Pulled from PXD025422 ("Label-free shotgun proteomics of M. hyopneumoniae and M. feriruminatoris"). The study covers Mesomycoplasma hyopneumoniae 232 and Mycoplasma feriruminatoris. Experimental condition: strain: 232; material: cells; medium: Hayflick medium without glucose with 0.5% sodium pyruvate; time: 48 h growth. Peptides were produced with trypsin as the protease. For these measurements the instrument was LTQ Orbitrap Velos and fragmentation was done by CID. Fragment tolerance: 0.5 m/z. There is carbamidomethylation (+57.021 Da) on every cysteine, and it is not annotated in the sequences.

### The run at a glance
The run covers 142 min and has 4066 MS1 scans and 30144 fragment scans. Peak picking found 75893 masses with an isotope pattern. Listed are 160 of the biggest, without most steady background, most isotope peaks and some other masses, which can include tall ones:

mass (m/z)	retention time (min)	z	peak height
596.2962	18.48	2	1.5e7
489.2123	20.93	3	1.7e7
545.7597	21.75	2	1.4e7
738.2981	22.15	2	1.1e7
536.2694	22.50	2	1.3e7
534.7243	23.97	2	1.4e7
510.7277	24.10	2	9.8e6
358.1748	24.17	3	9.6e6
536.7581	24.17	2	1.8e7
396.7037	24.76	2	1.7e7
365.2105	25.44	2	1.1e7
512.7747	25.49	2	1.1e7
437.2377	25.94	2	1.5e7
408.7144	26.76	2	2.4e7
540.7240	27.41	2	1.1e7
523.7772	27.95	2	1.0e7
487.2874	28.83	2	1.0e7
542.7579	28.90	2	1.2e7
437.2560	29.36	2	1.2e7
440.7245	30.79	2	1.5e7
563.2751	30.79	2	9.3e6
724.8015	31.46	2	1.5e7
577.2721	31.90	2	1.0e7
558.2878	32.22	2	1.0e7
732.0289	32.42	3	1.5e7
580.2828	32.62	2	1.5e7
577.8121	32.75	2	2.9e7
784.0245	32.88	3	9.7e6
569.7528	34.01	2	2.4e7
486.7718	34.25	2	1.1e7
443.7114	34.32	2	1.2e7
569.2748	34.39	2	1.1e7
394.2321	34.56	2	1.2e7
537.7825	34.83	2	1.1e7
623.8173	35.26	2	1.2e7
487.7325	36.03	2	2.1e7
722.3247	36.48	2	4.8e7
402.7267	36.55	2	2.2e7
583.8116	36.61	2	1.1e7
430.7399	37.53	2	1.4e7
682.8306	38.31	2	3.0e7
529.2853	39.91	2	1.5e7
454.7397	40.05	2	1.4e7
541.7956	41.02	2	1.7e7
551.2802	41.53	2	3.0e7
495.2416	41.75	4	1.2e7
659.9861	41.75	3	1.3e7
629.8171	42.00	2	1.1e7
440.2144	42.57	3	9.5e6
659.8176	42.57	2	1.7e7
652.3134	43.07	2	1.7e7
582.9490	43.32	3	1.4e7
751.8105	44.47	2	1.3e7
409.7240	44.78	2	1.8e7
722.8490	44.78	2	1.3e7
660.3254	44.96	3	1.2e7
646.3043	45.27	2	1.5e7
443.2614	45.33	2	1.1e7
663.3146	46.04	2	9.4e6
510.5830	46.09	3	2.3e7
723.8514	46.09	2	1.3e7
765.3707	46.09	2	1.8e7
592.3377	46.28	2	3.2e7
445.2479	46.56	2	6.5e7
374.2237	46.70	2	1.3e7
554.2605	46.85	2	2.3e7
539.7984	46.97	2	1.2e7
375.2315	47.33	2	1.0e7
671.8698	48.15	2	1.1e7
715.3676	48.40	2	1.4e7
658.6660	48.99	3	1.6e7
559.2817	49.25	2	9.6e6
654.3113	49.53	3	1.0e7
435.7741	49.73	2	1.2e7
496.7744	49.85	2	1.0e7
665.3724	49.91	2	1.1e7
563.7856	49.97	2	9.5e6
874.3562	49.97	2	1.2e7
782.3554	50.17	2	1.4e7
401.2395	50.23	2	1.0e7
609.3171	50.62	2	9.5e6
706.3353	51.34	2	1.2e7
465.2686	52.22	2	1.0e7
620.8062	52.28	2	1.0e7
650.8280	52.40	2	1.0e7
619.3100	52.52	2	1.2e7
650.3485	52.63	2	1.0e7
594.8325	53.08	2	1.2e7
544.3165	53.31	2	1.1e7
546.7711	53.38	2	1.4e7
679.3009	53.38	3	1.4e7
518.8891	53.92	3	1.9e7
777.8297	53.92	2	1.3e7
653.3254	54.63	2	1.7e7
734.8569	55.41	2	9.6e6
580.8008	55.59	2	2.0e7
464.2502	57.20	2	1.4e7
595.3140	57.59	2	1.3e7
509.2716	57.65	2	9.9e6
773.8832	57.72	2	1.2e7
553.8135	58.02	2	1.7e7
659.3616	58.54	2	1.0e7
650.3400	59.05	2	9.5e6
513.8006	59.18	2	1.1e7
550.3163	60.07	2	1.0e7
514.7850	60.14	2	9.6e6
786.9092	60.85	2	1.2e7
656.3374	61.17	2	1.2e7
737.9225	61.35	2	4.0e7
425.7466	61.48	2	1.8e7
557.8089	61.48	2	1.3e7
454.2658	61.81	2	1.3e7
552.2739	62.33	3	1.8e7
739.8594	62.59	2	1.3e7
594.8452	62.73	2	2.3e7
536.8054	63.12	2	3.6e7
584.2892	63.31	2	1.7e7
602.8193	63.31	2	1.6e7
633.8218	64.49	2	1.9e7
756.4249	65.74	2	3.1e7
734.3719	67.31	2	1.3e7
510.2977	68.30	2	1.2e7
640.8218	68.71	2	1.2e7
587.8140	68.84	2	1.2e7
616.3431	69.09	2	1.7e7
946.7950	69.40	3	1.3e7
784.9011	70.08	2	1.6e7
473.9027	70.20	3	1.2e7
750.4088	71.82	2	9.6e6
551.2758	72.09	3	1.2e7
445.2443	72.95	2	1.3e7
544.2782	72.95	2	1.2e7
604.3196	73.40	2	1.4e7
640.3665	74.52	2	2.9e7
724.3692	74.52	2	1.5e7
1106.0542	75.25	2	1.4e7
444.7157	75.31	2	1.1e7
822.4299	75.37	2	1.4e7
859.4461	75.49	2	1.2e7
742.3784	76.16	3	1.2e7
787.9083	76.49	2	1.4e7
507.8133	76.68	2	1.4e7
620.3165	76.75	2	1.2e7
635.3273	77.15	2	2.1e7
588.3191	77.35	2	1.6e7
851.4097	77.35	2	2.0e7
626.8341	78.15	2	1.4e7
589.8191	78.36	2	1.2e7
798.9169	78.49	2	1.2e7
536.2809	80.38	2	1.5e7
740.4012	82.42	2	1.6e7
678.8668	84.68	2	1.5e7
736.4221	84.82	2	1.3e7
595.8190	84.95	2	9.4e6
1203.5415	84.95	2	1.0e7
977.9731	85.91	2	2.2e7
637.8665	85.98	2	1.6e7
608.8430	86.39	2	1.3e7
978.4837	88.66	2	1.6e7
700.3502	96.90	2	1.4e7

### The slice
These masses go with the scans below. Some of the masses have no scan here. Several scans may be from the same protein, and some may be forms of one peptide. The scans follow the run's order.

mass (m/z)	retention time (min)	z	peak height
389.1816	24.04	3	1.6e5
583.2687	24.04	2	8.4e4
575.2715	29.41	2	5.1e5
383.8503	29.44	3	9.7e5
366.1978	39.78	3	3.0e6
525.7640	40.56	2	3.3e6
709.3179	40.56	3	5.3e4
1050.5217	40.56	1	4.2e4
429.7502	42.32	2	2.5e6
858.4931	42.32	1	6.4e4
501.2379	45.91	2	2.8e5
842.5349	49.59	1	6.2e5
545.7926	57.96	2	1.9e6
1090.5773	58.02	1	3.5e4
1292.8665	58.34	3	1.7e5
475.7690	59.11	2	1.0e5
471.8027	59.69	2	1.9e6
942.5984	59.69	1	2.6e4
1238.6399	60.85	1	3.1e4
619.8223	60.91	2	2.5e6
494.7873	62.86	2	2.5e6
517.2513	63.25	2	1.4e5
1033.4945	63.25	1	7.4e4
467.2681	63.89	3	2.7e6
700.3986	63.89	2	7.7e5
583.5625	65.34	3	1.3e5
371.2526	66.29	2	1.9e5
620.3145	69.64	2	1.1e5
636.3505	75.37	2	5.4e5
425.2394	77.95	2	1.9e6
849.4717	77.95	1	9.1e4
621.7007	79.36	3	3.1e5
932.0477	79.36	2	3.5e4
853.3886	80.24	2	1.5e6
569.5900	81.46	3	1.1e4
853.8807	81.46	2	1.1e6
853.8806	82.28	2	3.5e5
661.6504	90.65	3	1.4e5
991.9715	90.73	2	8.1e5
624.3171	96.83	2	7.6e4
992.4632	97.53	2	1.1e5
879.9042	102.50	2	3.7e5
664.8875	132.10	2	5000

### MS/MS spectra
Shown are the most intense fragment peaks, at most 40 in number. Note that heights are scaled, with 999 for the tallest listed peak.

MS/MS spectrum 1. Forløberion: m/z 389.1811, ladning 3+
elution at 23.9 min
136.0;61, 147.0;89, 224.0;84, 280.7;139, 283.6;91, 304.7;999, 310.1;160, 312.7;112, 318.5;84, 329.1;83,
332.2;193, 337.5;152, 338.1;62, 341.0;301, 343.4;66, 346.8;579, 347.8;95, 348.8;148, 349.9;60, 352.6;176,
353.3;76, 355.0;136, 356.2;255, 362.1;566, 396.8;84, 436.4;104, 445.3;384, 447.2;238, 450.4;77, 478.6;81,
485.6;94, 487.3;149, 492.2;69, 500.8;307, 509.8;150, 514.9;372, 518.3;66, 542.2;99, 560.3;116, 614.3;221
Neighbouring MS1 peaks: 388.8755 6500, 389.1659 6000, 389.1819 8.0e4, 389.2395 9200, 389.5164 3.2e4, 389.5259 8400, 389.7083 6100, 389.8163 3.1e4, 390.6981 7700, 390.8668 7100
Peak identities: 147.0 -> y1 +K, 310.1 -> y2 +Y, 447.2 -> y3 +H, 560.3 -> y4 +L, 280.7 -> y4++, 338.1 -> y5++ +N, 445.3 -> y7++ +NT, 509.8 -> y8++ +E, 492.2 -> b4, 136.0 -> immonium Y
Sequence: M[Oxidation]ENTNLHYK
Confidence: near certain, 99%

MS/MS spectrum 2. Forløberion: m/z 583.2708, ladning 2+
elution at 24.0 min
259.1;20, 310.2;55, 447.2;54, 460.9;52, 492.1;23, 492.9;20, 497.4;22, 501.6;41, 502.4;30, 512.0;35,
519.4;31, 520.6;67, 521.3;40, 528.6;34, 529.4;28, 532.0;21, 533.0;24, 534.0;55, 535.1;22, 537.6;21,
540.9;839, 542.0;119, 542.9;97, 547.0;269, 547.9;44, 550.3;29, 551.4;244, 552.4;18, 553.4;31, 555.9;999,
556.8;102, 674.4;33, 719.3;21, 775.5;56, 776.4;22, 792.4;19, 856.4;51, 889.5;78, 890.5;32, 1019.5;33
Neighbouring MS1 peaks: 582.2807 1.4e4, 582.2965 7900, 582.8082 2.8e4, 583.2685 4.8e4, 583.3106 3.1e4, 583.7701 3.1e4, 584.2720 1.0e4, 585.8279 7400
The same neutral mass as scan 1, at another charge and at about the same time. Recurring here: scan 1's b4, y2 and y3.
Peak identities: 310.2 -> y2 +YK, 447.2 -> y3 +H, 674.4 -> y5 +NL, 775.5 -> y6 +T, 889.5 -> y7 +N, 492.1 -> b4, 719.3 -> b6 +NL, 856.4 -> b7 +H, 1019.5 -> b8 +Y, 259.1 -> b2-H2O, 776.4 -> y6 M+1, 890.5 -> y7 M+1
Sequence: M[Oxidation]ENTNLHYK
Confidence: very likely, 90%

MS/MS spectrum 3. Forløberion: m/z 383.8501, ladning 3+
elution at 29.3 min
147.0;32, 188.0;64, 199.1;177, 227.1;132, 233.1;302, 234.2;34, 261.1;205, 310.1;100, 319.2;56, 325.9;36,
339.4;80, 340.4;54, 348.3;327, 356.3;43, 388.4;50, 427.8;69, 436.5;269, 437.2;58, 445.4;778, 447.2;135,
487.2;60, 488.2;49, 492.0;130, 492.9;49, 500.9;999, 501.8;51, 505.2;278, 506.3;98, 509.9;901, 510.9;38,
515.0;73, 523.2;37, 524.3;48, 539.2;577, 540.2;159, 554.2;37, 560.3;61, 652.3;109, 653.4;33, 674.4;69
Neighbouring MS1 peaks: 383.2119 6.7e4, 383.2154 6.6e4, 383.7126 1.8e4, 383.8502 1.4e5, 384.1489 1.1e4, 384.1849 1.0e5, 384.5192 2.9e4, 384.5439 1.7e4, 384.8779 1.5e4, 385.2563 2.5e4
Compared with scan 1, the neutral mass is about 15.99 Da lighter. Recurring here: that scan's y1, y2, y3, y4, y7++ and y8++.
Peak identities: 147.0 -> y1 +K, 310.1 -> y2 +Y, 447.2 -> y3 +H, 560.3 -> y4 +L, 674.4 -> y5 +N, 388.4 -> y6++ +T, 445.4 -> y7++ +N, 509.9 -> y8++ +E, 261.1 -> b2 +ME, 436.5 -> y7-H2O++, 500.9 -> y8-H2O++, 233.1 -> a2
Sequence: MENTNLHYK
Confidence: near certain, 99%

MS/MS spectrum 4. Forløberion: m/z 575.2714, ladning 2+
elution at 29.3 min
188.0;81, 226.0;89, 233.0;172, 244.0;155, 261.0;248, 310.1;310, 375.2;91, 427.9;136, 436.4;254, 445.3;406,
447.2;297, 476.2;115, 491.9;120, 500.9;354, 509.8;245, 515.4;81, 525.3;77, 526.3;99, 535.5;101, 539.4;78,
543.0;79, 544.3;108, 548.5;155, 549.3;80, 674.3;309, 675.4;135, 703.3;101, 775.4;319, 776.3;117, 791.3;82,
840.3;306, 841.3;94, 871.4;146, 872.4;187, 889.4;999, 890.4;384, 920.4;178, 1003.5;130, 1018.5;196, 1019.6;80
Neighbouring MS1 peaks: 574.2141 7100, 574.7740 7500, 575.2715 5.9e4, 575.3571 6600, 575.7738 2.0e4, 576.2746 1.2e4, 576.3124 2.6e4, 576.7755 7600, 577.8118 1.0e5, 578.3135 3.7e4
Same neutral mass as scan 3, in a different charge state and at about the same time. Shared peaks include scan 3's b2, y2, y3, y5, y7++ and y8++.
Peak identities: 310.1 -> y2 +YK, 447.2 -> y3 +H, 674.3 -> y5 +NL, 775.4 -> y6 +T, 889.4 -> y7 +N, 445.3 -> y7++, 1018.5 -> y8 +E, 509.8 -> y8++, 261.0 -> b2 +ME, 375.2 -> b3 +N, 476.2 -> b4 +T, 703.3 -> b6 +NL, 840.3 -> b7 +H, 1003.5 -> b8 +Y, 871.4 -> y7-H2O, 872.4 -> y7-NH3, 436.4 -> y7-H2O++, 500.9 -> y8-H2O++, 244.0 -> b2-NH3, 233.0 -> a2, 675.4 -> y5 M+1, 776.3 -> y6 M+1, 841.3 -> b7 M+1, 890.4 -> y7 M+1, 1019.6 -> y8 M+1
Sequence: MENTNLHYK
Confidence: near certain, 99%

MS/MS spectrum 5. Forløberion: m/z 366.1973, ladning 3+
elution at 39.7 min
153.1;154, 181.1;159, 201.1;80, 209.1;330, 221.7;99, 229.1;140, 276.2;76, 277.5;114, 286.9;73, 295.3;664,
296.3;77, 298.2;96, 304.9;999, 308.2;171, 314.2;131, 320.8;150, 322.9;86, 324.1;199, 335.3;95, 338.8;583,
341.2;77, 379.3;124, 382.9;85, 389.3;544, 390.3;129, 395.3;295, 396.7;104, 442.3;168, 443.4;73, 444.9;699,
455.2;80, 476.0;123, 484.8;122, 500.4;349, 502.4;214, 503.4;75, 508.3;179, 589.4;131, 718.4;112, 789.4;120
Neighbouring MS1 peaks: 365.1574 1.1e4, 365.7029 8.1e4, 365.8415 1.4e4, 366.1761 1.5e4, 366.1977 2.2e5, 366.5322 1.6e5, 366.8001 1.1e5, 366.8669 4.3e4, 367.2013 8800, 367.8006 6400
Peak identities: nothing assigned
Sequence: none found

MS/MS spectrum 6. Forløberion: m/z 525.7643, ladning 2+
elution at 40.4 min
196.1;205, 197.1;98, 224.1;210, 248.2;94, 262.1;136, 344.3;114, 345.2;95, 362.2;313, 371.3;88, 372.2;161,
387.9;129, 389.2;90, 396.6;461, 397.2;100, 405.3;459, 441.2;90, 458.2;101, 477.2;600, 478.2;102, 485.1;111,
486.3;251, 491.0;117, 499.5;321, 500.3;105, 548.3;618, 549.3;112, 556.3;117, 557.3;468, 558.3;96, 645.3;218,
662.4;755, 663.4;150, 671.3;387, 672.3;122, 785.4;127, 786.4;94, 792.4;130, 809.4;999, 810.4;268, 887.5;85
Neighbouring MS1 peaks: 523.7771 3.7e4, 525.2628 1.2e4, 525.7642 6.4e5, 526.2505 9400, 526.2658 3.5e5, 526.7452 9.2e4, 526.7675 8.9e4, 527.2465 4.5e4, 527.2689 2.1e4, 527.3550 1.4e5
Peak identities: 248.2 -> y2 +TK, 362.2 -> y3 +N, 477.2 -> y4 +D, 548.3 -> y5 +A, 662.4 -> y6 +N, 809.4 -> y7 +F, 405.3 -> y7++, 389.2 -> b3 +QLF, 645.3 -> y6-NH3, 792.4 -> y7-NH3, 224.1 -> b2-H2O, 371.3 -> b3-H2O, 372.2 -> b3-NH3, 486.3 -> b4-NH3, 556.3 -> b5-H2O, 557.3 -> b5-NH3, 671.3 -> b6-H2O, 785.4 -> b7-H2O, 887.5 -> b8-NH3, 478.2 -> y4 M+1, 549.3 -> y5 M+1, 558.3 -> b5-NH3 M+1, 663.4 -> y6 M+1, 810.4 -> y7 M+1
Sequence: QLFNADNTK
Confidence: near certain, 99%

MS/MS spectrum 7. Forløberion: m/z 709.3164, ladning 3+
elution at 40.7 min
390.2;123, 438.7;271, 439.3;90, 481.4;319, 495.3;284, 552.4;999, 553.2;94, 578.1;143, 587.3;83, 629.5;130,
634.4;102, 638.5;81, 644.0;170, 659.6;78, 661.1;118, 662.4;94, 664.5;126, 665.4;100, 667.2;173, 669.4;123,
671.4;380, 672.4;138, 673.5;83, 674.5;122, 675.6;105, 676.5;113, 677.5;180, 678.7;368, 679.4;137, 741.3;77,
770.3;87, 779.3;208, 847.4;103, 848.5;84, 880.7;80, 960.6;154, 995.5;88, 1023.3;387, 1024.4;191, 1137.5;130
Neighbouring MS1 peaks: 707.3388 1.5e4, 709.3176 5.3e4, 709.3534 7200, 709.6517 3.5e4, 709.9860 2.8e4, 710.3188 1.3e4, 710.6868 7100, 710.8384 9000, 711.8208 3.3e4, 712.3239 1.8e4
Peak identities: nothing assigned
Sequence: unidentified

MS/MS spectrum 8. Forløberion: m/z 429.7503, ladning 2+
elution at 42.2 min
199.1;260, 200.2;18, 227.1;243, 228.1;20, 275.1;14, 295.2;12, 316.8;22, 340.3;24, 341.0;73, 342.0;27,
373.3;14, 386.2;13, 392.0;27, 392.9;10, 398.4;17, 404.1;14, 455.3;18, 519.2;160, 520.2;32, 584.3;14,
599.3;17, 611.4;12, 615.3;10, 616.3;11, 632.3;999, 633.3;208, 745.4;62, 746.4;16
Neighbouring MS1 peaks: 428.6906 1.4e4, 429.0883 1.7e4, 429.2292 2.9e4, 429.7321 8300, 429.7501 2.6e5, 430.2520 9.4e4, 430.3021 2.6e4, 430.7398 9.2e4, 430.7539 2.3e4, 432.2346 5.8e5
Peak identities: 275.1 -> y2 +QK, 519.2 -> y4 +DE, 632.3 -> y5 +I, 316.8 -> y5++, 745.4 -> y6 +L, 227.1 -> b2 +LL, 340.3 -> b3 +I, 455.3 -> b4 +D, 584.3 -> b5 +E, 199.1 -> a2, 520.2 -> y4 M+1, 633.3 -> y5 M+1, 746.4 -> y6 M+1
Sequence: LLIDEQK
Confidence: near certain, 99%

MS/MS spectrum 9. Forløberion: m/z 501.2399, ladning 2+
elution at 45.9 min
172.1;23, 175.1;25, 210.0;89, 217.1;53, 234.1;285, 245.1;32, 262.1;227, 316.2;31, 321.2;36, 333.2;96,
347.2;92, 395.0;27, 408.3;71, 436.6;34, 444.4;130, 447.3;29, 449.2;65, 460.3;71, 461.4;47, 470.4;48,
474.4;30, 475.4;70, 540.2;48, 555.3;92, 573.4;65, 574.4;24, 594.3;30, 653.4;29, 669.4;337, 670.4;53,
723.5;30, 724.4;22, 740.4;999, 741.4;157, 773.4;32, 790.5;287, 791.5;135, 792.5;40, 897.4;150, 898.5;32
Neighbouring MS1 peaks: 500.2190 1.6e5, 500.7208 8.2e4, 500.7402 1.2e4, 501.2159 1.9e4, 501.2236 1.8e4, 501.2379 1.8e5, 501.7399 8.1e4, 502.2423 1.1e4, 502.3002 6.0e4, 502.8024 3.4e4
Peak identities: 321.2 -> y3 +SSK, 408.3 -> y4 +S, 555.3 -> y5 +F, 669.4 -> y6 +N, 740.4 -> y7 +A, 444.4 -> y8++ +F, 262.1 -> b2 +NF, 333.2 -> b3 +A, 447.3 -> b4 +N, 594.3 -> b5 +F, 217.1 -> y2-NH3, 245.1 -> b2-NH3, 316.2 -> b3-NH3, 653.4 -> a6, 234.1 -> y2 or a2, 670.4 -> y6 M+1, 741.4 -> y7 M+1
Sequence: NFANFSSSK
Confidence: near certain, 99%

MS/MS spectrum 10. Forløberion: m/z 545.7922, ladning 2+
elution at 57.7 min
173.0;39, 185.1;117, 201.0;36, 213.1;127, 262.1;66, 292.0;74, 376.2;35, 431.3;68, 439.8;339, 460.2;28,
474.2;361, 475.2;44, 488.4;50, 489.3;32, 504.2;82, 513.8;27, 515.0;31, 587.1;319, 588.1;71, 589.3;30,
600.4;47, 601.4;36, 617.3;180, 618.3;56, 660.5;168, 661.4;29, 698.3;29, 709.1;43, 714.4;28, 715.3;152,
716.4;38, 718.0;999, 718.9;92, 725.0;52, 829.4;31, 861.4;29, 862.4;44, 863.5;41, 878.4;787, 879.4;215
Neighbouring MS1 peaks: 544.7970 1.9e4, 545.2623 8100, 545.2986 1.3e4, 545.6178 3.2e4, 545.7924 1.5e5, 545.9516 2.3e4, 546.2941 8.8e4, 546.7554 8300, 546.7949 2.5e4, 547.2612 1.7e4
Peak identities: 262.1 -> y2 +DK, 474.2 -> y4 +PD, 587.1 -> y5 +L, 715.3 -> y6 +Q, 878.4 -> y7 +Y, 439.8 -> y7++, 213.1 -> b2 +LV, 376.2 -> b3 +Y, 504.2 -> b4 +Q, 617.3 -> b5 +L, 714.4 -> b6 +P, 829.4 -> b7 +D, 698.3 -> y6-NH3, 600.4 -> b5-NH3, 185.1 -> a2, 475.2 -> y4 M+1, 588.1 -> y5 M+1, 618.3 -> b5 M+1, 716.4 -> y6 M+1, 879.4 -> y7 M+1
Sequence: LVYQLPDDK
Confidence: near certain, 99%

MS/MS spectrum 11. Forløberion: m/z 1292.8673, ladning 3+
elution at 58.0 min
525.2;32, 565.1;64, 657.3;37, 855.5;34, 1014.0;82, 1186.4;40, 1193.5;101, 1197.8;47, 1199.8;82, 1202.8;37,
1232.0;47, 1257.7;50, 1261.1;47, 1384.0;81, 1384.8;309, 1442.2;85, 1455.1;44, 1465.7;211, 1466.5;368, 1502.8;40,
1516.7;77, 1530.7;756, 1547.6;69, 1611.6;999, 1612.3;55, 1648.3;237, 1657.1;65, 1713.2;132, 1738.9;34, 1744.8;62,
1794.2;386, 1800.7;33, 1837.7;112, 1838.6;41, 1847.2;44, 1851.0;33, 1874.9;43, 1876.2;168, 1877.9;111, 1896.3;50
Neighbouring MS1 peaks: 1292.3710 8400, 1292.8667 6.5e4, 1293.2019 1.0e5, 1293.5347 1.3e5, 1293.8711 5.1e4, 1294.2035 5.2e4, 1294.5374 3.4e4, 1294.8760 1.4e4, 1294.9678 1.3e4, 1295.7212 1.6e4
Peak identities: nothing assigned
Sequence: unidentified

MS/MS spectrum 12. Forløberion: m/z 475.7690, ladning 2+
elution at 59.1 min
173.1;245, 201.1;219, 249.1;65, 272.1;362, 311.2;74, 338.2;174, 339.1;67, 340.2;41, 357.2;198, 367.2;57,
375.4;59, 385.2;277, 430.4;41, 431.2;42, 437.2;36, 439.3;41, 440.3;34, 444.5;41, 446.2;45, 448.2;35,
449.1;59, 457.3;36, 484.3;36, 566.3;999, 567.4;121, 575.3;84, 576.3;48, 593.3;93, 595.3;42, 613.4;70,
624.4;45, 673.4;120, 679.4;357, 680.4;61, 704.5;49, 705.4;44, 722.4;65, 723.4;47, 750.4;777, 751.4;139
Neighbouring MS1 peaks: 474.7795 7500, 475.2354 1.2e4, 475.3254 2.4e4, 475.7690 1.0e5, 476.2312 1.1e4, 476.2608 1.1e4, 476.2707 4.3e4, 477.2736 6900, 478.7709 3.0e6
Peak identities: 338.2 -> y2 +YR, 566.3 -> y4 +VE, 679.4 -> y5 +I, 750.4 -> y6 +A, 201.1 -> b2 +SL, 272.1 -> b3 +A, 385.2 -> b4 +I, 484.3 -> b5 +V, 613.4 -> b6 +E, 449.1 -> y3-H2O, 367.2 -> b4-H2O, 595.3 -> b6-H2O, 173.1 -> a2, 357.2 -> a4, 567.4 -> y4 M+1, 680.4 -> y5 M+1, 751.4 -> y6 M+1
Sequence: SLAIVEYR
Confidence: near certain, 99%

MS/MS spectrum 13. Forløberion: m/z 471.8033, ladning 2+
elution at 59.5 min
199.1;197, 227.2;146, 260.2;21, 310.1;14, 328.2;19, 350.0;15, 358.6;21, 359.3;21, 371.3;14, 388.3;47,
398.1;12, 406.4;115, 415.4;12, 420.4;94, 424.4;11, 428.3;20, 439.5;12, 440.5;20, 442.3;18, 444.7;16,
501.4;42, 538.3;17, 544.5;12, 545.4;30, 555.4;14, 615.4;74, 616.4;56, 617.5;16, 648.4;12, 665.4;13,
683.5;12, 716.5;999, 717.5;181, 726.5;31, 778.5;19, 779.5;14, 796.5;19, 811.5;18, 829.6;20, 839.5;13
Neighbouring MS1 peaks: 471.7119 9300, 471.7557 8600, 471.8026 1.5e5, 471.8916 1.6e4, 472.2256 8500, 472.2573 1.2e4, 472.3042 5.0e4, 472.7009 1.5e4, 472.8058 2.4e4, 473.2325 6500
Peak identities: 260.2 -> y2 +LK, 388.3 -> y3 +Q, 501.4 -> y4 +I, 615.4 -> y5 +N, 716.5 -> y6 +T, 358.6 -> y6++, 829.6 -> y7 +I, 227.2 -> b2 +LI, 406.4 -> y7-H2O++, 199.1 -> a2, 717.5 -> y6 M+1
Sequence: LITNIQLK
Confidence: near certain, 99%

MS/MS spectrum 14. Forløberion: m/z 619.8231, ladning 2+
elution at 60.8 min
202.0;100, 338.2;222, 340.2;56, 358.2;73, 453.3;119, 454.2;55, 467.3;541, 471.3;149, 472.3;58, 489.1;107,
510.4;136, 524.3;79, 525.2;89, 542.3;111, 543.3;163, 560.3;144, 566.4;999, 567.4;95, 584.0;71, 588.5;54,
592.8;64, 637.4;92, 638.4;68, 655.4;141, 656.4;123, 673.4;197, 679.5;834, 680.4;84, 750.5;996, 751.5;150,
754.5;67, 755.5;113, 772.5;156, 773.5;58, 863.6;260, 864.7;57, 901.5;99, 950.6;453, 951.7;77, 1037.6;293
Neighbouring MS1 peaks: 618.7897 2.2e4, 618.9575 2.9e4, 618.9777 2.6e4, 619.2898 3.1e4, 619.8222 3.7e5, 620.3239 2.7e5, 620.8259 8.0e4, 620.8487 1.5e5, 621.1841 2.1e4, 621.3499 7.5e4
Against scan 12, this peptide measures about 288.11 Da heavier. Recurring here: that scan's y2, y4, y5 and y6. Shifted by that mass: scan 12's b2 to 489.1 (b5 here), b3 to 560.3 (b6 here), b4 to 673.4 (b7 here), b5 to 772.5 (b8 here), b6 to 901.5 (b9 here).
Peak identities: 338.2 -> y2 +YR, 467.3 -> y3 +E, 566.4 -> y4 +V, 679.5 -> y5 +I, 340.2 -> y5++, 750.5 -> y6 +A, 863.6 -> y7 +L, 950.6 -> y8 +S, 1037.6 -> y9 +S, 202.0 -> b2 +NS, 489.1 -> b5 +SSL, 560.3 -> b6 +A, 673.4 -> b7 +I, 772.5 -> b8 +V, 901.5 -> b9 +E, 510.4 -> y9-H2O++, 358.2 -> b4-H2O, 471.3 -> b5-H2O, 542.3 -> b6-H2O, 543.3 -> b6-NH3, 655.4 -> b7-H2O, 754.5 -> b8-H2O, 755.5 -> b8-NH3, 567.4 -> y4 M+1, 680.4 -> y5 M+1, 751.5 -> y6 M+1, 773.5 -> b8 M+1, 864.7 -> y7 M+1, 951.7 -> y8 M+1
Sequence: NSSSLAIVEYR
Confidence: near certain, 99%

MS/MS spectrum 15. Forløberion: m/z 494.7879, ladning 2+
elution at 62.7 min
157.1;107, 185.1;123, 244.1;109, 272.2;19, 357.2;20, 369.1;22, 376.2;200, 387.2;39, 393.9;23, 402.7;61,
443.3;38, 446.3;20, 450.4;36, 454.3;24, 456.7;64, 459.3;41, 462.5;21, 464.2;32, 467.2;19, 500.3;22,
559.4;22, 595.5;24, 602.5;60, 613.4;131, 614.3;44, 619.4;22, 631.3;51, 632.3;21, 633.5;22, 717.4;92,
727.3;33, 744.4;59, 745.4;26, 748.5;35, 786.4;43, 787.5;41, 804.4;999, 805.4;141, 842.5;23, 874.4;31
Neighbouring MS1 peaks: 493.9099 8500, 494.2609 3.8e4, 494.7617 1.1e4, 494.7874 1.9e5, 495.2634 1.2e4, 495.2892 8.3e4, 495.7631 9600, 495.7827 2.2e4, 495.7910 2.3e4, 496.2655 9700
Peak identities: 376.2 -> y3 +TQK, 602.5 -> y5 +LL, 717.4 -> y6 +D, 804.4 -> y7 +S, 402.7 -> y7++, 459.3 -> y8++ +I, 185.1 -> b2 +AI, 272.2 -> b3 +S, 387.2 -> b4 +D, 500.3 -> b5 +L, 613.4 -> b6 +L, 842.5 -> b8 +TQ, 786.4 -> y7-H2O, 369.1 -> b4-H2O, 157.1 -> a2, 244.1 -> a3, 614.3 -> b6 M+1, 805.4 -> y7 M+1
Sequence: AISDLLTQK
Confidence: likely, 75%
Alternatives: ALSDLIGATK (long shot, 25%)

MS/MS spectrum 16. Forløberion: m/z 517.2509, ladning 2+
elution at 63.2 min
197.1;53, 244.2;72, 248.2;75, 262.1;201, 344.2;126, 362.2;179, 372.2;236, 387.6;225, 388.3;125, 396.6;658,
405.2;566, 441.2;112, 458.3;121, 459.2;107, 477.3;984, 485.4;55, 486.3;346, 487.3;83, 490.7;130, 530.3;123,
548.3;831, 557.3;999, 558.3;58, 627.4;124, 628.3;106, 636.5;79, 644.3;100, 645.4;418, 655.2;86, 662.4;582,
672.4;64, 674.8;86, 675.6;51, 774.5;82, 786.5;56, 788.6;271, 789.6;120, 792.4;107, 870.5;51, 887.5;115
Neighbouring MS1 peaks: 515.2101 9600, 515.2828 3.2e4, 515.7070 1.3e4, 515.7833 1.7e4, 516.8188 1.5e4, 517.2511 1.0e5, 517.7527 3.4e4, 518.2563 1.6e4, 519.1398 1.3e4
Compared with scan 6, the neutral mass is about 17.03 Da lighter. Recurring here: scan 6's y2, y3, y4, y5, y6 and y7++. Shifted by that mass: that scan's b3 to 372.2.
Peak identities: 248.2 -> y2 +TK, 362.2 -> y3 +N, 477.3 -> y4 +D, 548.3 -> y5 +A, 662.4 -> y6 +N, 405.2 -> y7++ +F, 372.2 -> b3 +[Gln->pyro-Glu]-QLF, 486.3 -> b4 +N, 557.3 -> b5 +A, 672.4 -> b6 +D, 786.5 -> b7 +N, 887.5 -> b8 +T, 530.3 -> y5-H2O, 645.4 -> y6-NH3, 792.4 -> y7-NH3, 870.5 -> b8-NH3, 197.1 -> a2, 458.3 -> a4, 344.2 -> a3 or y3-H2O, 644.3 -> y6-H2O or a6, 487.3 -> b4 M+1, 558.3 -> b5 M+1
Sequence: [Gln->pyro-Glu]-QLFNADNTK
Confidence: near certain, 99%

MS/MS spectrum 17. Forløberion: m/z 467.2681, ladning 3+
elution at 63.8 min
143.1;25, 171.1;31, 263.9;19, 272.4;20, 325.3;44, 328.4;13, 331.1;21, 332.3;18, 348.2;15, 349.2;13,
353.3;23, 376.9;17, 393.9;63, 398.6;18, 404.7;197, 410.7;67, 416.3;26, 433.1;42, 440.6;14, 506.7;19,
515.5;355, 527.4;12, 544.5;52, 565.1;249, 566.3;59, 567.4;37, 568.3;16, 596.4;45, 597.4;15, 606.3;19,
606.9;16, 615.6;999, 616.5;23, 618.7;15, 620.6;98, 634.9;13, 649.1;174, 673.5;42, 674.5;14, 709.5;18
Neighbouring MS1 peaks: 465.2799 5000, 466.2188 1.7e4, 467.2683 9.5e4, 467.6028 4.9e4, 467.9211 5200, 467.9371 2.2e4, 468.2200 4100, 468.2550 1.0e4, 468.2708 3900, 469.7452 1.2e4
Peak identities: 416.3 -> y3 +LRK, 544.5 -> y4 +Q, 673.5 -> y5 +E, 393.9 -> y6++ +L, 515.5 -> y8++ +NE, 565.1 -> y9++ +V, 615.6 -> y10++ +T, 171.1 -> b2 +GL, 272.4 -> b3 +T, 404.7 -> y10-H2O+++, 353.3 -> b4-H2O, 596.4 -> b6-H2O, 143.1 -> a2, 597.4 -> b6-H2O M+1, 674.5 -> y5 M+1
Sequence: GLTVNELEQLRK
Confidence: near certain, 99%

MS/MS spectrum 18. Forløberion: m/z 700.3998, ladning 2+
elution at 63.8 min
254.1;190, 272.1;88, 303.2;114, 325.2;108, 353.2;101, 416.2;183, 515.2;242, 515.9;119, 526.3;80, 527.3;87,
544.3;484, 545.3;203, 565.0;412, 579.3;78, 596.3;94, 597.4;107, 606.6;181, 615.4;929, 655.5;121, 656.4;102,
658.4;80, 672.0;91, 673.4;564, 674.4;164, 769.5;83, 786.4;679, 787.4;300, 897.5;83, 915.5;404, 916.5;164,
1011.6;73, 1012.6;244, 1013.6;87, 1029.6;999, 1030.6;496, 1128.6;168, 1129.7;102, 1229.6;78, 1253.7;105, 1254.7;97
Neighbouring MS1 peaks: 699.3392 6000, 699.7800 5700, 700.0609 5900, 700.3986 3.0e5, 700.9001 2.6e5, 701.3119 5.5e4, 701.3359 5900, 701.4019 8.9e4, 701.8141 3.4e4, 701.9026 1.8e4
Same neutral mass as scan 17, at another charge and at about the same time. The peaks in common include scan 17's b3, y3, y4, y5, y8++, y9++ and y10++.
Peak identities: 303.2 -> y2 +RK, 416.2 -> y3 +L, 544.3 -> y4 +Q, 673.4 -> y5 +E, 786.4 -> y6 +L, 915.5 -> y7 +E, 1029.6 -> y8 +N, 515.2 -> y8++, 1128.6 -> y9 +V, 565.0 -> y9++, 1229.6 -> y10 +T, 615.4 -> y10++, 672.0 -> y11++ +L, 272.1 -> b3 +GLT, 1253.7 -> b11, 526.3 -> y4-H2O, 527.3 -> y4-NH3, 769.5 -> y6-NH3, 897.5 -> y7-H2O, 1011.6 -> y8-H2O, 1012.6 -> y8-NH3, 606.6 -> y10-H2O++, 254.1 -> b3-H2O, 353.2 -> b4-H2O, 596.3 -> b6-H2O, 597.4 -> b6-NH3, 545.3 -> y4 M+1, 674.4 -> y5 M+1, 787.4 -> y6 M+1, 916.5 -> y7 M+1, 1013.6 -> y8-NH3 M+1, 1030.6 -> y8 M+1, 1129.7 -> y9 M+1, 1254.7 -> b11 M+1
Sequence: GLTVNELEQLRK
Confidence: near certain, 99%

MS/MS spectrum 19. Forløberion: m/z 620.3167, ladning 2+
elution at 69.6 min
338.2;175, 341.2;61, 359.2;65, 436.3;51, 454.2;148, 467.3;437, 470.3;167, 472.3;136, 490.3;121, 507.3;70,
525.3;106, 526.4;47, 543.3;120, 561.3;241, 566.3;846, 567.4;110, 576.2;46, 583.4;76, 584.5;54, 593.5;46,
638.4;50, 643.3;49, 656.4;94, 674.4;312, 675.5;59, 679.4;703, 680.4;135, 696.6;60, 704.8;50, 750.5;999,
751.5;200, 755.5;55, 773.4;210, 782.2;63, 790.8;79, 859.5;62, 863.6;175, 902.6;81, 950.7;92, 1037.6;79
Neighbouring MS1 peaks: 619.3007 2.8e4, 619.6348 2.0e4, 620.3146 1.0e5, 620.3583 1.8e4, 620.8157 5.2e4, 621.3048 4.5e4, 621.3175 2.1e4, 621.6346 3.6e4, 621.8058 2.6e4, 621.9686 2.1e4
Compared with scan 14, this peptide measures about 0.99 Da heavier. The peaks in common include that scan's y2, y3, y4, y5, y6, y7, y8 and y9.
Peak identities: 338.2 -> y2 +YR, 467.3 -> y3 +E, 566.3 -> y4 +V, 679.4 -> y5 +I, 750.5 -> y6 +A, 863.6 -> y7 +L, 950.7 -> y8 +S, 1037.6 -> y9 +S, 490.3 -> b5, 561.3 -> b6 +A, 674.4 -> b7 +I, 773.4 -> b8 +V, 902.6 -> b9 +E, 359.2 -> b4-H2O, 472.3 -> b5-H2O, 543.3 -> b6-H2O, 656.4 -> b7-H2O, 755.5 -> b8-H2O, 567.4 -> y4 M+1, 675.5 -> b7 M+1, 680.4 -> y5 M+1, 751.5 -> y6 M+1
Sequence: N[Deamidated]SSSLAIVEYR
Confidence: near certain, 99%

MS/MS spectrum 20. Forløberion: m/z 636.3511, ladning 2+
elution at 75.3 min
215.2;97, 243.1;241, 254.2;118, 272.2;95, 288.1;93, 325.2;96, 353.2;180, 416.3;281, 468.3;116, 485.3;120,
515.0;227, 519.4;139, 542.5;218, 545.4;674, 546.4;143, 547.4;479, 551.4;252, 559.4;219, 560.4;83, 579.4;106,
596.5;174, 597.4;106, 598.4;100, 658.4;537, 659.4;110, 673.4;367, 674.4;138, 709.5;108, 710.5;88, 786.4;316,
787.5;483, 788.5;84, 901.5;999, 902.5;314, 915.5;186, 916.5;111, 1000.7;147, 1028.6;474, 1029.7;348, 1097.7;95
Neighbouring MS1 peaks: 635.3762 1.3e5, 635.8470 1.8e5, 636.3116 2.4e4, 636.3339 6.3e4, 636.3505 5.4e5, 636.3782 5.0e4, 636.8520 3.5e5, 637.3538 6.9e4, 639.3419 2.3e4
Compared with scan 17, the neutral mass is about 128.09 Da lighter. Recurring here: that scan's b3. Moved by the same mass, divided by the ion's charge: that scan's y3 to 288.1 (y2 here), y4 to 416.3 (y3 here), y5 to 545.4 (y4 here), y10++ to 551.4 (y9++ here).
Peak identities: 288.1 -> y2 +LR, 416.3 -> y3 +Q, 545.4 -> y4 +E, 658.4 -> y5 +L, 787.5 -> y6 +E, 901.5 -> y7 +N, 1000.7 -> y8 +V, 551.4 -> y9++ +T, 272.2 -> b3 +GLT, 485.3 -> b5 +VN, 1097.7 -> b10, 542.5 -> y9-H2O++, 254.2 -> b3-H2O, 353.2 -> b4-H2O, 468.3 -> b5-NH3, 709.5 -> b7-H2O, 546.4 -> y4 M+1, 659.4 -> y5 M+1, 788.5 -> y6 M+1, 902.5 -> y7 M+1
Sequence: GLTVNELEQLR
Confidence: near certain, 99%

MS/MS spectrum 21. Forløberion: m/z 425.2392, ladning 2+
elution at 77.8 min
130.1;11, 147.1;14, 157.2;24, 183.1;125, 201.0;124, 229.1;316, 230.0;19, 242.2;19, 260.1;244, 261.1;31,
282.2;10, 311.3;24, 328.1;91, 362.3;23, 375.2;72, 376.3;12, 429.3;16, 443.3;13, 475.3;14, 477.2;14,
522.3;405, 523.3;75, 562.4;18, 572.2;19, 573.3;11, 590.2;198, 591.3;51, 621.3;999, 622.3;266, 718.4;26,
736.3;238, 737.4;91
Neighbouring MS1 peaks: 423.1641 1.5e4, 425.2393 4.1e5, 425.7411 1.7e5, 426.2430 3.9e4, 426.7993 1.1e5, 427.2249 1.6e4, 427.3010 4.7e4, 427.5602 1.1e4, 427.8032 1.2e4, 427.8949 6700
Peak identities: 260.1 -> y2 +LK, 375.2 -> y3 +D, 522.3 -> y4 +F, 621.3 -> y5 +V, 311.3 -> y5++, 736.3 -> y6 +D, 229.1 -> b2 +LD, 328.1 -> b3 +V, 590.2 -> b5 +FD, 718.4 -> y6-H2O, 201.0 -> a2, 376.3 -> y3 M+1, 523.3 -> y4 M+1, 591.3 -> b5 M+1, 622.3 -> y5 M+1, 737.4 -> y6 M+1
Sequence: LDVFDLK
Confidence: near certain, 99%

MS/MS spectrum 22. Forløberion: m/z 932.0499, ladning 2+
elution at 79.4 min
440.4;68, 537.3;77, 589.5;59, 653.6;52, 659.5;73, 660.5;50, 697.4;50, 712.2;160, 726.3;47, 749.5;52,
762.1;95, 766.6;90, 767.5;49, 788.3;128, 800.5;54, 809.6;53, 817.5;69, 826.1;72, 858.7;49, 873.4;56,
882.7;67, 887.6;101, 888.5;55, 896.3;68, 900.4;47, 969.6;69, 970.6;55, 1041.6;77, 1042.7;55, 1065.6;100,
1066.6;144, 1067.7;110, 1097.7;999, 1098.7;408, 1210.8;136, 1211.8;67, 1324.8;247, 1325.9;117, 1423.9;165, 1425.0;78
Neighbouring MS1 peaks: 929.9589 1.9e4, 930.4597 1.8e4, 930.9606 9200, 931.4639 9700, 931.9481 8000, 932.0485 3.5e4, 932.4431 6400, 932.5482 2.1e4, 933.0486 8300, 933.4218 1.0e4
Peak identities: 659.5 -> y5, 788.3 -> y6 +E, 887.6 -> y7 +V, 1097.7 -> y9 +PL, 1210.8 -> y10 +L, 1324.8 -> y11 +N, 1423.9 -> y12 +V, 762.1 -> y13++ +V, 826.1 -> y14++ +Q, 882.7 -> y15++ +L, 440.4 -> b4, 653.6 -> b6 +VN, 766.6 -> b7 +L, 749.5 -> b7-NH3, 767.5 -> b7 M+1, 888.5 -> y7 M+1, 1098.7 -> y9 M+1, 1211.8 -> y10 M+1, 1325.9 -> y11 M+1, 1425.0 -> y12 M+1
Sequence: VLQVVNLPLVERPVCK
Confidence: near certain, 99%

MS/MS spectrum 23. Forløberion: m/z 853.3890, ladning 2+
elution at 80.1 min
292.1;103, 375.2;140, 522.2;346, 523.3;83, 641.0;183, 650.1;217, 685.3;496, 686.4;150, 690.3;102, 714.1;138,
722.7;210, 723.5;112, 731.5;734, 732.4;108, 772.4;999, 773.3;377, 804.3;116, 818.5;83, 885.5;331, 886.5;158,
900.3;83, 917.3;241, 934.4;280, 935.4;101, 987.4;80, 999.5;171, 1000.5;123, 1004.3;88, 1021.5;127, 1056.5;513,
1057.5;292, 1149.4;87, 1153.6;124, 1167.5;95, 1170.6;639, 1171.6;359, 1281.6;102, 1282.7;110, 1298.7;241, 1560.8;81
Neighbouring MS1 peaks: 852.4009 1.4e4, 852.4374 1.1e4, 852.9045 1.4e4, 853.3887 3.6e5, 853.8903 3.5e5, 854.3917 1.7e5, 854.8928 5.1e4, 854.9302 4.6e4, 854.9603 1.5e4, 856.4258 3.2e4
Peak identities: 375.2 -> y3 +DLK, 522.2 -> y4 +F, 685.3 -> y5 +Y, 772.4 -> y6 +S, 885.5 -> y7 +L, 999.5 -> y8 +N, 1056.5 -> y9 +G, 1170.6 -> y10 +N, 1298.7 -> y11 +Q, 731.5 -> y12++ +Y, 934.4 -> b8, 1021.5 -> b9 +S, 1153.6 -> y10-NH3, 1281.6 -> y11-NH3, 641.0 -> y11-H2O++, 690.3 -> b6-NH3, 804.3 -> b7-NH3, 917.3 -> b8-NH3, 1004.3 -> b9-NH3, 1167.5 -> b10-NH3, 650.1 -> b5 or y11++, 523.3 -> y4 M+1, 686.4 -> y5 M+1, 773.3 -> y6 M+1, 886.5 -> y7 M+1, 935.4 -> b8 M+1, 1000.5 -> y8 M+1, 1057.5 -> y9 M+1, 1171.6 -> y10 M+1
Sequence: DEYQNGNLSYFDLK
Confidence: near certain, 99%

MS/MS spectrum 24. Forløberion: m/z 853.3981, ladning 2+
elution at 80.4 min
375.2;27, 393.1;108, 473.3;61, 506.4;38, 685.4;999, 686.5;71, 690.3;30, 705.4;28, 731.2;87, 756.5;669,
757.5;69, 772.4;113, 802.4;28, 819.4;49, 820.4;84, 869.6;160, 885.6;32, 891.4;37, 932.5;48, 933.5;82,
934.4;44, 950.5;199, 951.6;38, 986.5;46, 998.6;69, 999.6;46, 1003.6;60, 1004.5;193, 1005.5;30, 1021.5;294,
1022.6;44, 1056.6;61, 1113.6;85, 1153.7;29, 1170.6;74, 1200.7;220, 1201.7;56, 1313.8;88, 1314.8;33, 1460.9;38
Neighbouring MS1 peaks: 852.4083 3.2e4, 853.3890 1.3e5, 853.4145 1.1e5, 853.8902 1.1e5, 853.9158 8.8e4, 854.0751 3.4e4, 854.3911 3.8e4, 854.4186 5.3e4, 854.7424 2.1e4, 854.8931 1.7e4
Same precursor as scan 23 and at about the same time. Shared peaks include that scan's b8, b9, y3, y5, y6, y7, y9 and y10.
Peak identities: 375.2 -> y3 +DLK, 685.4 -> y5 +YF, 772.4 -> y6 +S, 885.6 -> y7 +L, 1056.6 -> y9 +GN, 1170.6 -> y10 +N, 934.4 -> b8, 1021.5 -> b9 +S, 1153.7 -> y10-NH3, 690.3 -> b6-NH3, 1003.6 -> b9-H2O, 1004.5 -> b9-NH3, 686.5 -> y5 M+1, 1005.5 -> b9-NH3 M+1, 1022.6 -> b9 M+1
Sequence: DEYQNGNLSYFDLK
Confidence: very likely, 90%

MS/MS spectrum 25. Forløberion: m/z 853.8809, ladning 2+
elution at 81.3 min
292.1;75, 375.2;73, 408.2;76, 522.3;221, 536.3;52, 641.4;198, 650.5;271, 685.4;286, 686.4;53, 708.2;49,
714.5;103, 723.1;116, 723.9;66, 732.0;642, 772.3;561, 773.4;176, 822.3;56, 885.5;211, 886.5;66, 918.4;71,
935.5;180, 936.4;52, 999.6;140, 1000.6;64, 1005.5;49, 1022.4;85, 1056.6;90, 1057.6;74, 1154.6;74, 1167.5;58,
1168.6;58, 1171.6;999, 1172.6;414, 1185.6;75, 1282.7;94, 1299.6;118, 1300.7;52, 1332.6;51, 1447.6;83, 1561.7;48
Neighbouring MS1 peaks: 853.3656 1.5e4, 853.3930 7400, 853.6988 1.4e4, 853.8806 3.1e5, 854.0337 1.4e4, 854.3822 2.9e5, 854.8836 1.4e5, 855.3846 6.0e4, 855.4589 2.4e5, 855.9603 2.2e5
Against scan 24, the neutral mass is about 0.97 Da heavier. The peaks in common include that scan's y3, y5, y6, y7 and y9.
Peak identities: 375.2 -> y3 +DLK, 522.3 -> y4 +F, 685.4 -> y5 +Y, 772.3 -> y6 +S, 885.5 -> y7 +L, 999.6 -> y8 +N, 1056.6 -> y9 +G, 1171.6 -> y10 +N[Deamidated], 1299.6 -> y11 +Q, 650.5 -> y11++, 732.0 -> y12++ +Y, 408.2 -> b3 +DEY, 536.3 -> b4 +Q, 708.2 -> b6 +N[Deamidated]G, 822.3 -> b7 +N, 935.5 -> b8 +L, 1022.4 -> b9 +S, 1185.6 -> b10 +Y, 1332.6 -> b11 +F, 1447.6 -> b12 +D, 1154.6 -> y10-NH3, 1282.7 -> y11-NH3, 641.4 -> y11-H2O++, 723.1 -> y12-H2O++, 918.4 -> b8-NH3, 1005.5 -> b9-NH3, 1167.5 -> b10-H2O, 686.4 -> y5 M+1, 773.4 -> y6 M+1, 886.5 -> y7 M+1, 936.4 -> b8 M+1, 1000.6 -> y8 M+1, 1057.6 -> y9 M+1, 1172.6 -> y10 M+1, 1300.7 -> y11 M+1
Sequence: DEYQN[Deamidated]GNLSYFDLK
Confidence: very likely, 95%

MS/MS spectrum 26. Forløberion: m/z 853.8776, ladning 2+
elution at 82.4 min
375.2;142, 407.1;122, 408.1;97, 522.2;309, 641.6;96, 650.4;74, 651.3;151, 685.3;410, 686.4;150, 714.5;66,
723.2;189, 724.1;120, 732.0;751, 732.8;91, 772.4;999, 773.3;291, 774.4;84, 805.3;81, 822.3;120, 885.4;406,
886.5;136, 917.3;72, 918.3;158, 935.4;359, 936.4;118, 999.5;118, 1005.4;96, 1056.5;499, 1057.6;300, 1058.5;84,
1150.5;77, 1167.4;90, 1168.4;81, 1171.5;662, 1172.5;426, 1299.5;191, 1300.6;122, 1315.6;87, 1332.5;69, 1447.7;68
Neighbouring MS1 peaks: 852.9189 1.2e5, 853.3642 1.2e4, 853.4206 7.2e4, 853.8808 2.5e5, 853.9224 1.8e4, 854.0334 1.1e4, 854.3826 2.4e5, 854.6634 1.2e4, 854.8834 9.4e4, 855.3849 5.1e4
The same precursor as scan 25. Shared peaks include that scan's y6, y7, y8, y9, y10, y11, y11++ and y12++.
Peak identities: 375.2 -> y3 +DLK, 522.2 -> y4 +F, 685.3 -> y5 +Y, 772.4 -> y6 +S, 885.4 -> y7 +L, 999.5 -> y8 +N, 1056.5 -> y9 +G, 1171.5 -> y10 +N[Deamidated], 1299.5 -> y11 +Q, 650.4 -> y11++, 732.0 -> y12++ +Y, 408.1 -> b3 +DEY, 651.3 -> b5 +QN[Deamidated], 822.3 -> b7 +GN, 935.4 -> b8 +L, 1332.5 -> b11 +SYF, 1447.7 -> b12 +D, 805.3 -> b7-NH3, 917.3 -> b8-H2O, 918.3 -> b8-NH3, 1005.4 -> b9-NH3, 1167.4 -> b10-H2O, 686.4 -> y5 M+1, 773.3 -> y6 M+1, 886.5 -> y7 M+1, 936.4 -> b8 M+1, 1057.6 -> y9 M+1, 1172.5 -> y10 M+1, 1300.6 -> y11 M+1
Sequence: DEYQN[Deamidated]GNLSYFDLK
Confidence: near certain, 99%

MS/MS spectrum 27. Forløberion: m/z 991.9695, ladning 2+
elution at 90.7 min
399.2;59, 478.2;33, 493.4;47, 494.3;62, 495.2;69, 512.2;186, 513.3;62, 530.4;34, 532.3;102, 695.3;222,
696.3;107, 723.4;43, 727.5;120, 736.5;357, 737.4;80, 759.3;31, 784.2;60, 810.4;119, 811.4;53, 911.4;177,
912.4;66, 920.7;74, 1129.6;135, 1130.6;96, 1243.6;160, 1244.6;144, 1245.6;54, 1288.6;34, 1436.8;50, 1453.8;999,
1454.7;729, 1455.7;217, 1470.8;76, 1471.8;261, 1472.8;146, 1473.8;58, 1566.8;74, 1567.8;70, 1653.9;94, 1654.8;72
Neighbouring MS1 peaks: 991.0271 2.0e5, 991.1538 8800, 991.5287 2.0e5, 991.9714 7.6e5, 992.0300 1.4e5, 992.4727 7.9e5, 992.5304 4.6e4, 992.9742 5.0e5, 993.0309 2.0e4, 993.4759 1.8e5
Peak identities: 532.3 -> y4, 695.3 -> y5 +Y, 810.4 -> y6 +D, 911.4 -> y7 +T, 1129.6 -> y9 +FA, 1243.6 -> y10 +N, 1453.8 -> y12 +PI, 727.5 -> y12++, 1566.8 -> y13 +L, 784.2 -> y13++, 1653.9 -> y14 +S, 530.4 -> b5, 1288.6 -> b12, 1436.8 -> y12-NH3, 399.2 -> b4-H2O, 512.2 -> b5-H2O, 723.4 -> b7-NH3, 696.3 -> y5 M+1, 811.4 -> y6 M+1, 912.4 -> y7 M+1, 1130.6 -> y9 M+1, 1244.6 -> y10 M+1, 1454.7 -> y12 M+1, 1567.8 -> y13 M+1, 1654.8 -> y14 M+1
Sequence: NNTSLPINFATDYGWNR
Confidence: near certain, 99%

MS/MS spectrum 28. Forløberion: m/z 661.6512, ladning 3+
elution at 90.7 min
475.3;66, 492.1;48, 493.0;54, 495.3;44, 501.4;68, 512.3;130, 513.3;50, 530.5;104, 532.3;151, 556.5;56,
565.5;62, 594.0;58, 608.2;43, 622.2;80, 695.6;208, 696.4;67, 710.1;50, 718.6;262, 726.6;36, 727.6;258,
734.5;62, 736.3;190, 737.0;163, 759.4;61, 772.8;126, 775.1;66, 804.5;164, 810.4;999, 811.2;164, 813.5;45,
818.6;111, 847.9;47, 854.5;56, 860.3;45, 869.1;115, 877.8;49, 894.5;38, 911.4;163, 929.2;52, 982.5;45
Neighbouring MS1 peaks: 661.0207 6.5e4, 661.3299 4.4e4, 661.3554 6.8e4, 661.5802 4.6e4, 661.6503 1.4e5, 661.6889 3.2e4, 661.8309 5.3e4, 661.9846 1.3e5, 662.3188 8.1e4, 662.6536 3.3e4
The same neutral mass as scan 27, at another charge and at about the same time. Shared peaks include scan 27's y4, y6, y7 and y12++.
Peak identities: 475.3 -> y3 +WNR, 532.3 -> y4 +G, 810.4 -> y6 +DY, 911.4 -> y7 +T, 982.5 -> y8 +A, 565.5 -> y9++ +F, 622.2 -> y10++ +N, 727.6 -> y12++ +PI, 854.5 -> b8, 501.4 -> b9++ +F, 718.6 -> y12-H2O++, 818.6 -> y14-H2O++, 869.1 -> y15-H2O++, 512.3 -> b5-H2O
Sequence: NNTSLPINFATDYGWNR
Confidence: near certain, 99%

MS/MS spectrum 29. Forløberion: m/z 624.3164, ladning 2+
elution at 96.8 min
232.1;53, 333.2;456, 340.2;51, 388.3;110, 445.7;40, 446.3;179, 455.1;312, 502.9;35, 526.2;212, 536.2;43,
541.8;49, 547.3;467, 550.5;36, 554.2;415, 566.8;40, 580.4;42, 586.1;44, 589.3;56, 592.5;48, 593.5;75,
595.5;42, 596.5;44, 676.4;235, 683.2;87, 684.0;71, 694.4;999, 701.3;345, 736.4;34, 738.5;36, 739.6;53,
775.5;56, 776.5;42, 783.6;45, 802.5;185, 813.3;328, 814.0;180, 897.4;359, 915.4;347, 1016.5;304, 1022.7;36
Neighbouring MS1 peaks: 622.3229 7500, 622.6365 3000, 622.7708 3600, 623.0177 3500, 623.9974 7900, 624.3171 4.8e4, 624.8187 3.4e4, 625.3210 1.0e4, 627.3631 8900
Peak identities: nothing assigned
Sequence: unidentified

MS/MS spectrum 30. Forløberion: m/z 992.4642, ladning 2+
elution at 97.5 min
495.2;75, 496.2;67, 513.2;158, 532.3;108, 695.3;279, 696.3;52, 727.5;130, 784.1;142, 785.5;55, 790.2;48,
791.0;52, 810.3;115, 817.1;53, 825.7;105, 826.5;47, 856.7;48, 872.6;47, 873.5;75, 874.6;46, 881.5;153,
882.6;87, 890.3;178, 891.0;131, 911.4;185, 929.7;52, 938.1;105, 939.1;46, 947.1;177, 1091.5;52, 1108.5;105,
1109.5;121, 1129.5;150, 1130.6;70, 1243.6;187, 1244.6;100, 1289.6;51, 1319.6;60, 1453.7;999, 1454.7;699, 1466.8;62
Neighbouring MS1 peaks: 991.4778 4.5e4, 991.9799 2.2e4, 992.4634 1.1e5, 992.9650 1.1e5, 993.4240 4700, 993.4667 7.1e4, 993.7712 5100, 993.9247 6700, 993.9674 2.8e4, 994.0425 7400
Peak identities: 532.3 -> y4, 695.3 -> y5 +Y, 810.3 -> y6 +D, 911.4 -> y7 +T, 1129.5 -> y9 +FA, 1243.6 -> y10 +N, 1453.7 -> y12 +PI, 727.5 -> y12++, 784.1 -> y13++ +L, 1289.6 -> b12, 513.2 -> b5-H2O, 696.3 -> y5 M+1, 1130.6 -> y9 M+1, 1244.6 -> y10 M+1, 1454.7 -> y12 M+1
Sequence: NN[Deamidated]TSLPINFATDYGWNR
Confidence: toss-up, 45%
Alternatives: N[Deamidated]NTSLPINFATDYGWNR (toss-up, 40%); NNTSLPIN[Deamidated]FATDYGWNR (long shot, 10%)

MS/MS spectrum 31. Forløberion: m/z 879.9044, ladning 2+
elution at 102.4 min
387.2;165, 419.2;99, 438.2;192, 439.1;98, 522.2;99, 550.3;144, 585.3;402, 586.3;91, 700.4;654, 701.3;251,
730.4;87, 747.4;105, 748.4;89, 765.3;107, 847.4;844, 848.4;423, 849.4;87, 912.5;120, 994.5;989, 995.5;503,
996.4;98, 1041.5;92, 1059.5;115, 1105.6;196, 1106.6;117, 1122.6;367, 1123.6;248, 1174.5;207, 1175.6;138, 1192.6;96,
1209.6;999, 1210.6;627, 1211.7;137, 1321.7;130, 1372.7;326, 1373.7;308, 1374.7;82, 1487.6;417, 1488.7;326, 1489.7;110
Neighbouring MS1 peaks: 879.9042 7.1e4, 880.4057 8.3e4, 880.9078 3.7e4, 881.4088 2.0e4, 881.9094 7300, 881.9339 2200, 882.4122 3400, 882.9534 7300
Peak identities: 438.2 -> y3 +YQK, 585.3 -> y4 +F, 700.4 -> y5 +D, 847.4 -> y6 +F, 994.5 -> y7 +F, 1122.6 -> y8 +Q, 1209.6 -> y9 +S, 1372.7 -> y10 +Y, 1487.6 -> y11 +D, 387.2 -> b4, 550.3 -> b5 +Y, 765.3 -> b7 +SQ, 912.5 -> b8 +F, 1059.5 -> b9 +F, 1174.5 -> b10 +D, 1321.7 -> b11 +F, 1105.6 -> y8-NH3, 1192.6 -> y9-NH3, 747.4 -> b7-H2O, 1041.5 -> b9-H2O, 522.2 -> a5, 586.3 -> y4 M+1, 701.3 -> y5 M+1, 848.4 -> y6 M+1, 995.5 -> y7 M+1, 1106.6 -> y8-NH3 M+1, 1123.6 -> y8 M+1, 1175.6 -> b10 M+1, 1210.6 -> y9 M+1, 1373.7 -> y10 M+1, 1488.7 -> y11 M+1
Sequence: TGIDYSQFFDFYQK
Confidence: near certain, 99%

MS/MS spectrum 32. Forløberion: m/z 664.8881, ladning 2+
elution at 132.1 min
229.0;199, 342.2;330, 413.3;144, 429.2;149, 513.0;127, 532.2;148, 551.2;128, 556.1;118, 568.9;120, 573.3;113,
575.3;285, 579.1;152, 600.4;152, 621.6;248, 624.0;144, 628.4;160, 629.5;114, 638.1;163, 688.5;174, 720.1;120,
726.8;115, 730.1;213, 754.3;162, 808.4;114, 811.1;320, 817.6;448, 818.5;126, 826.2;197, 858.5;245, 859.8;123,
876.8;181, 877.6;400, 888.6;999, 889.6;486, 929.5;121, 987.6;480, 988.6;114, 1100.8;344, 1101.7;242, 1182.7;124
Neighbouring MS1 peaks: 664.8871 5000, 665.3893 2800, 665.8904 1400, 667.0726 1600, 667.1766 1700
Peak identities: 575.3 -> y5, 688.5 -> y6 +I, 817.6 -> y7 +E, 888.6 -> y8 +A, 987.6 -> y9 +V, 1100.8 -> y10 +I, 551.2 -> y10++, 229.0 -> b2 +VE, 342.2 -> b3 +I, 754.3 -> b7, 1182.7 -> b11, 413.3 -> a4, 818.5 -> y7 M+1, 889.6 -> y8 M+1, 988.6 -> y9 M+1, 1101.7 -> y10 M+1
Sequence: VEIVAEIDSLLK
Confidence: near certain, 99%

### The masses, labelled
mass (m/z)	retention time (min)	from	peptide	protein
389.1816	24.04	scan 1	M[Oxidation]ENTNLHYK	mhp385
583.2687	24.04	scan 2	M[Oxidation]ENTNLHYK	mhp385
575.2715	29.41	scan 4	MENTNLHYK	mhp385
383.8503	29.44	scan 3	MENTNLHYK	mhp385
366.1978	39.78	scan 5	not assigned	-
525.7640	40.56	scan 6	QLFNADNTK	mhp385
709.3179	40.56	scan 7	not assigned	-
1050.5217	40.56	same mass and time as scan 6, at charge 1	QLFNADNTK	mhp385
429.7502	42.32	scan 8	LLIDEQK	rplJ
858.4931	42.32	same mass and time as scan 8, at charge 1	LLIDEQK	rplJ
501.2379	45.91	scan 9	NFANFSSSK	mhp385
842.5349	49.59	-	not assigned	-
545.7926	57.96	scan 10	LVYQLPDDK	mhp385
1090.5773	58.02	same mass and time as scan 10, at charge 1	LVYQLPDDK	mhp385
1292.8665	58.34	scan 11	not assigned	-
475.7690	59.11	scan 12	SLAIVEYR	rplJ
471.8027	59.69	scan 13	LITNIQLK	mhp385
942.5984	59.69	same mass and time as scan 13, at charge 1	LITNIQLK	mhp385
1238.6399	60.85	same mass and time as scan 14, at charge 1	NSSSLAIVEYR	rplJ
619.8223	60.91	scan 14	NSSSLAIVEYR	rplJ
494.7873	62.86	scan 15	AISDLLTQK (uncertain)	mhp385, if the peptide is right
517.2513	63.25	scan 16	[Gln->pyro-Glu]-QLFNADNTK	mhp385
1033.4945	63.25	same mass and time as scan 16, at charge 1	[Gln->pyro-Glu]-QLFNADNTK	mhp385
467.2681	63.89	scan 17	GLTVNELEQLRK	rplJ
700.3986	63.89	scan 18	GLTVNELEQLRK	rplJ
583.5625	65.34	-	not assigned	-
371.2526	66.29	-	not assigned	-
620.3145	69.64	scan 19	N[Deamidated]SSSLAIVEYR	rplJ
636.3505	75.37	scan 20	GLTVNELEQLR	rplJ
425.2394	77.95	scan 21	LDVFDLK	mhp385
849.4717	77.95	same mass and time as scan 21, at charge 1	LDVFDLK	mhp385
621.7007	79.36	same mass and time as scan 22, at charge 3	VLQVVNLPLVERPVCK	-
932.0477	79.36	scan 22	VLQVVNLPLVERPVCK	-
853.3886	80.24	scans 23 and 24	DEYQNGNLSYFDLK	mhp385
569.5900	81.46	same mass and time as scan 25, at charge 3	DEYQN[Deamidated]GNLSYFDLK	mhp385
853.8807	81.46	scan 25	DEYQN[Deamidated]GNLSYFDLK	mhp385
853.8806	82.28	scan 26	DEYQN[Deamidated]GNLSYFDLK	mhp385
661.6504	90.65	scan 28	NNTSLPINFATDYGWNR	mhp385
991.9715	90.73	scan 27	NNTSLPINFATDYGWNR	mhp385
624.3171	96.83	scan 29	not assigned	-
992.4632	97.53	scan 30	NN[Deamidated]TSLPINFATDYGWNR (site uncertain)	mhp385
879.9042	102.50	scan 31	TGIDYSQFFDFYQK	mhp385
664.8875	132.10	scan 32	VEIVAEIDSLLK	rplJ

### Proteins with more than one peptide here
- Scans 1, 2, 3, 4, 6, 9, 10, 13, 16, 21, 23, 24, 25, 26, 27, 28, 30 and 31: 9 peptides of Uncharacterized protein (mhp385, Q600R9, Mesomycoplasma hyopneumoniae). These scans cover residues 1-9, 62-83, 85-93, 95-125, 128-134, 148-156 and 179-187 of its 988 residues. Scan 15 may belong here too.
- Scans 8, 12, 14, 17, 18, 19, 20 and 32: 6 peptides of Large ribosomal subunit protein uL10 (rplJ, Q5ZZR9, Mesomycoplasma hyopneumoniae). These scans cover residues 27-61 and 174-180 of its 183 residues.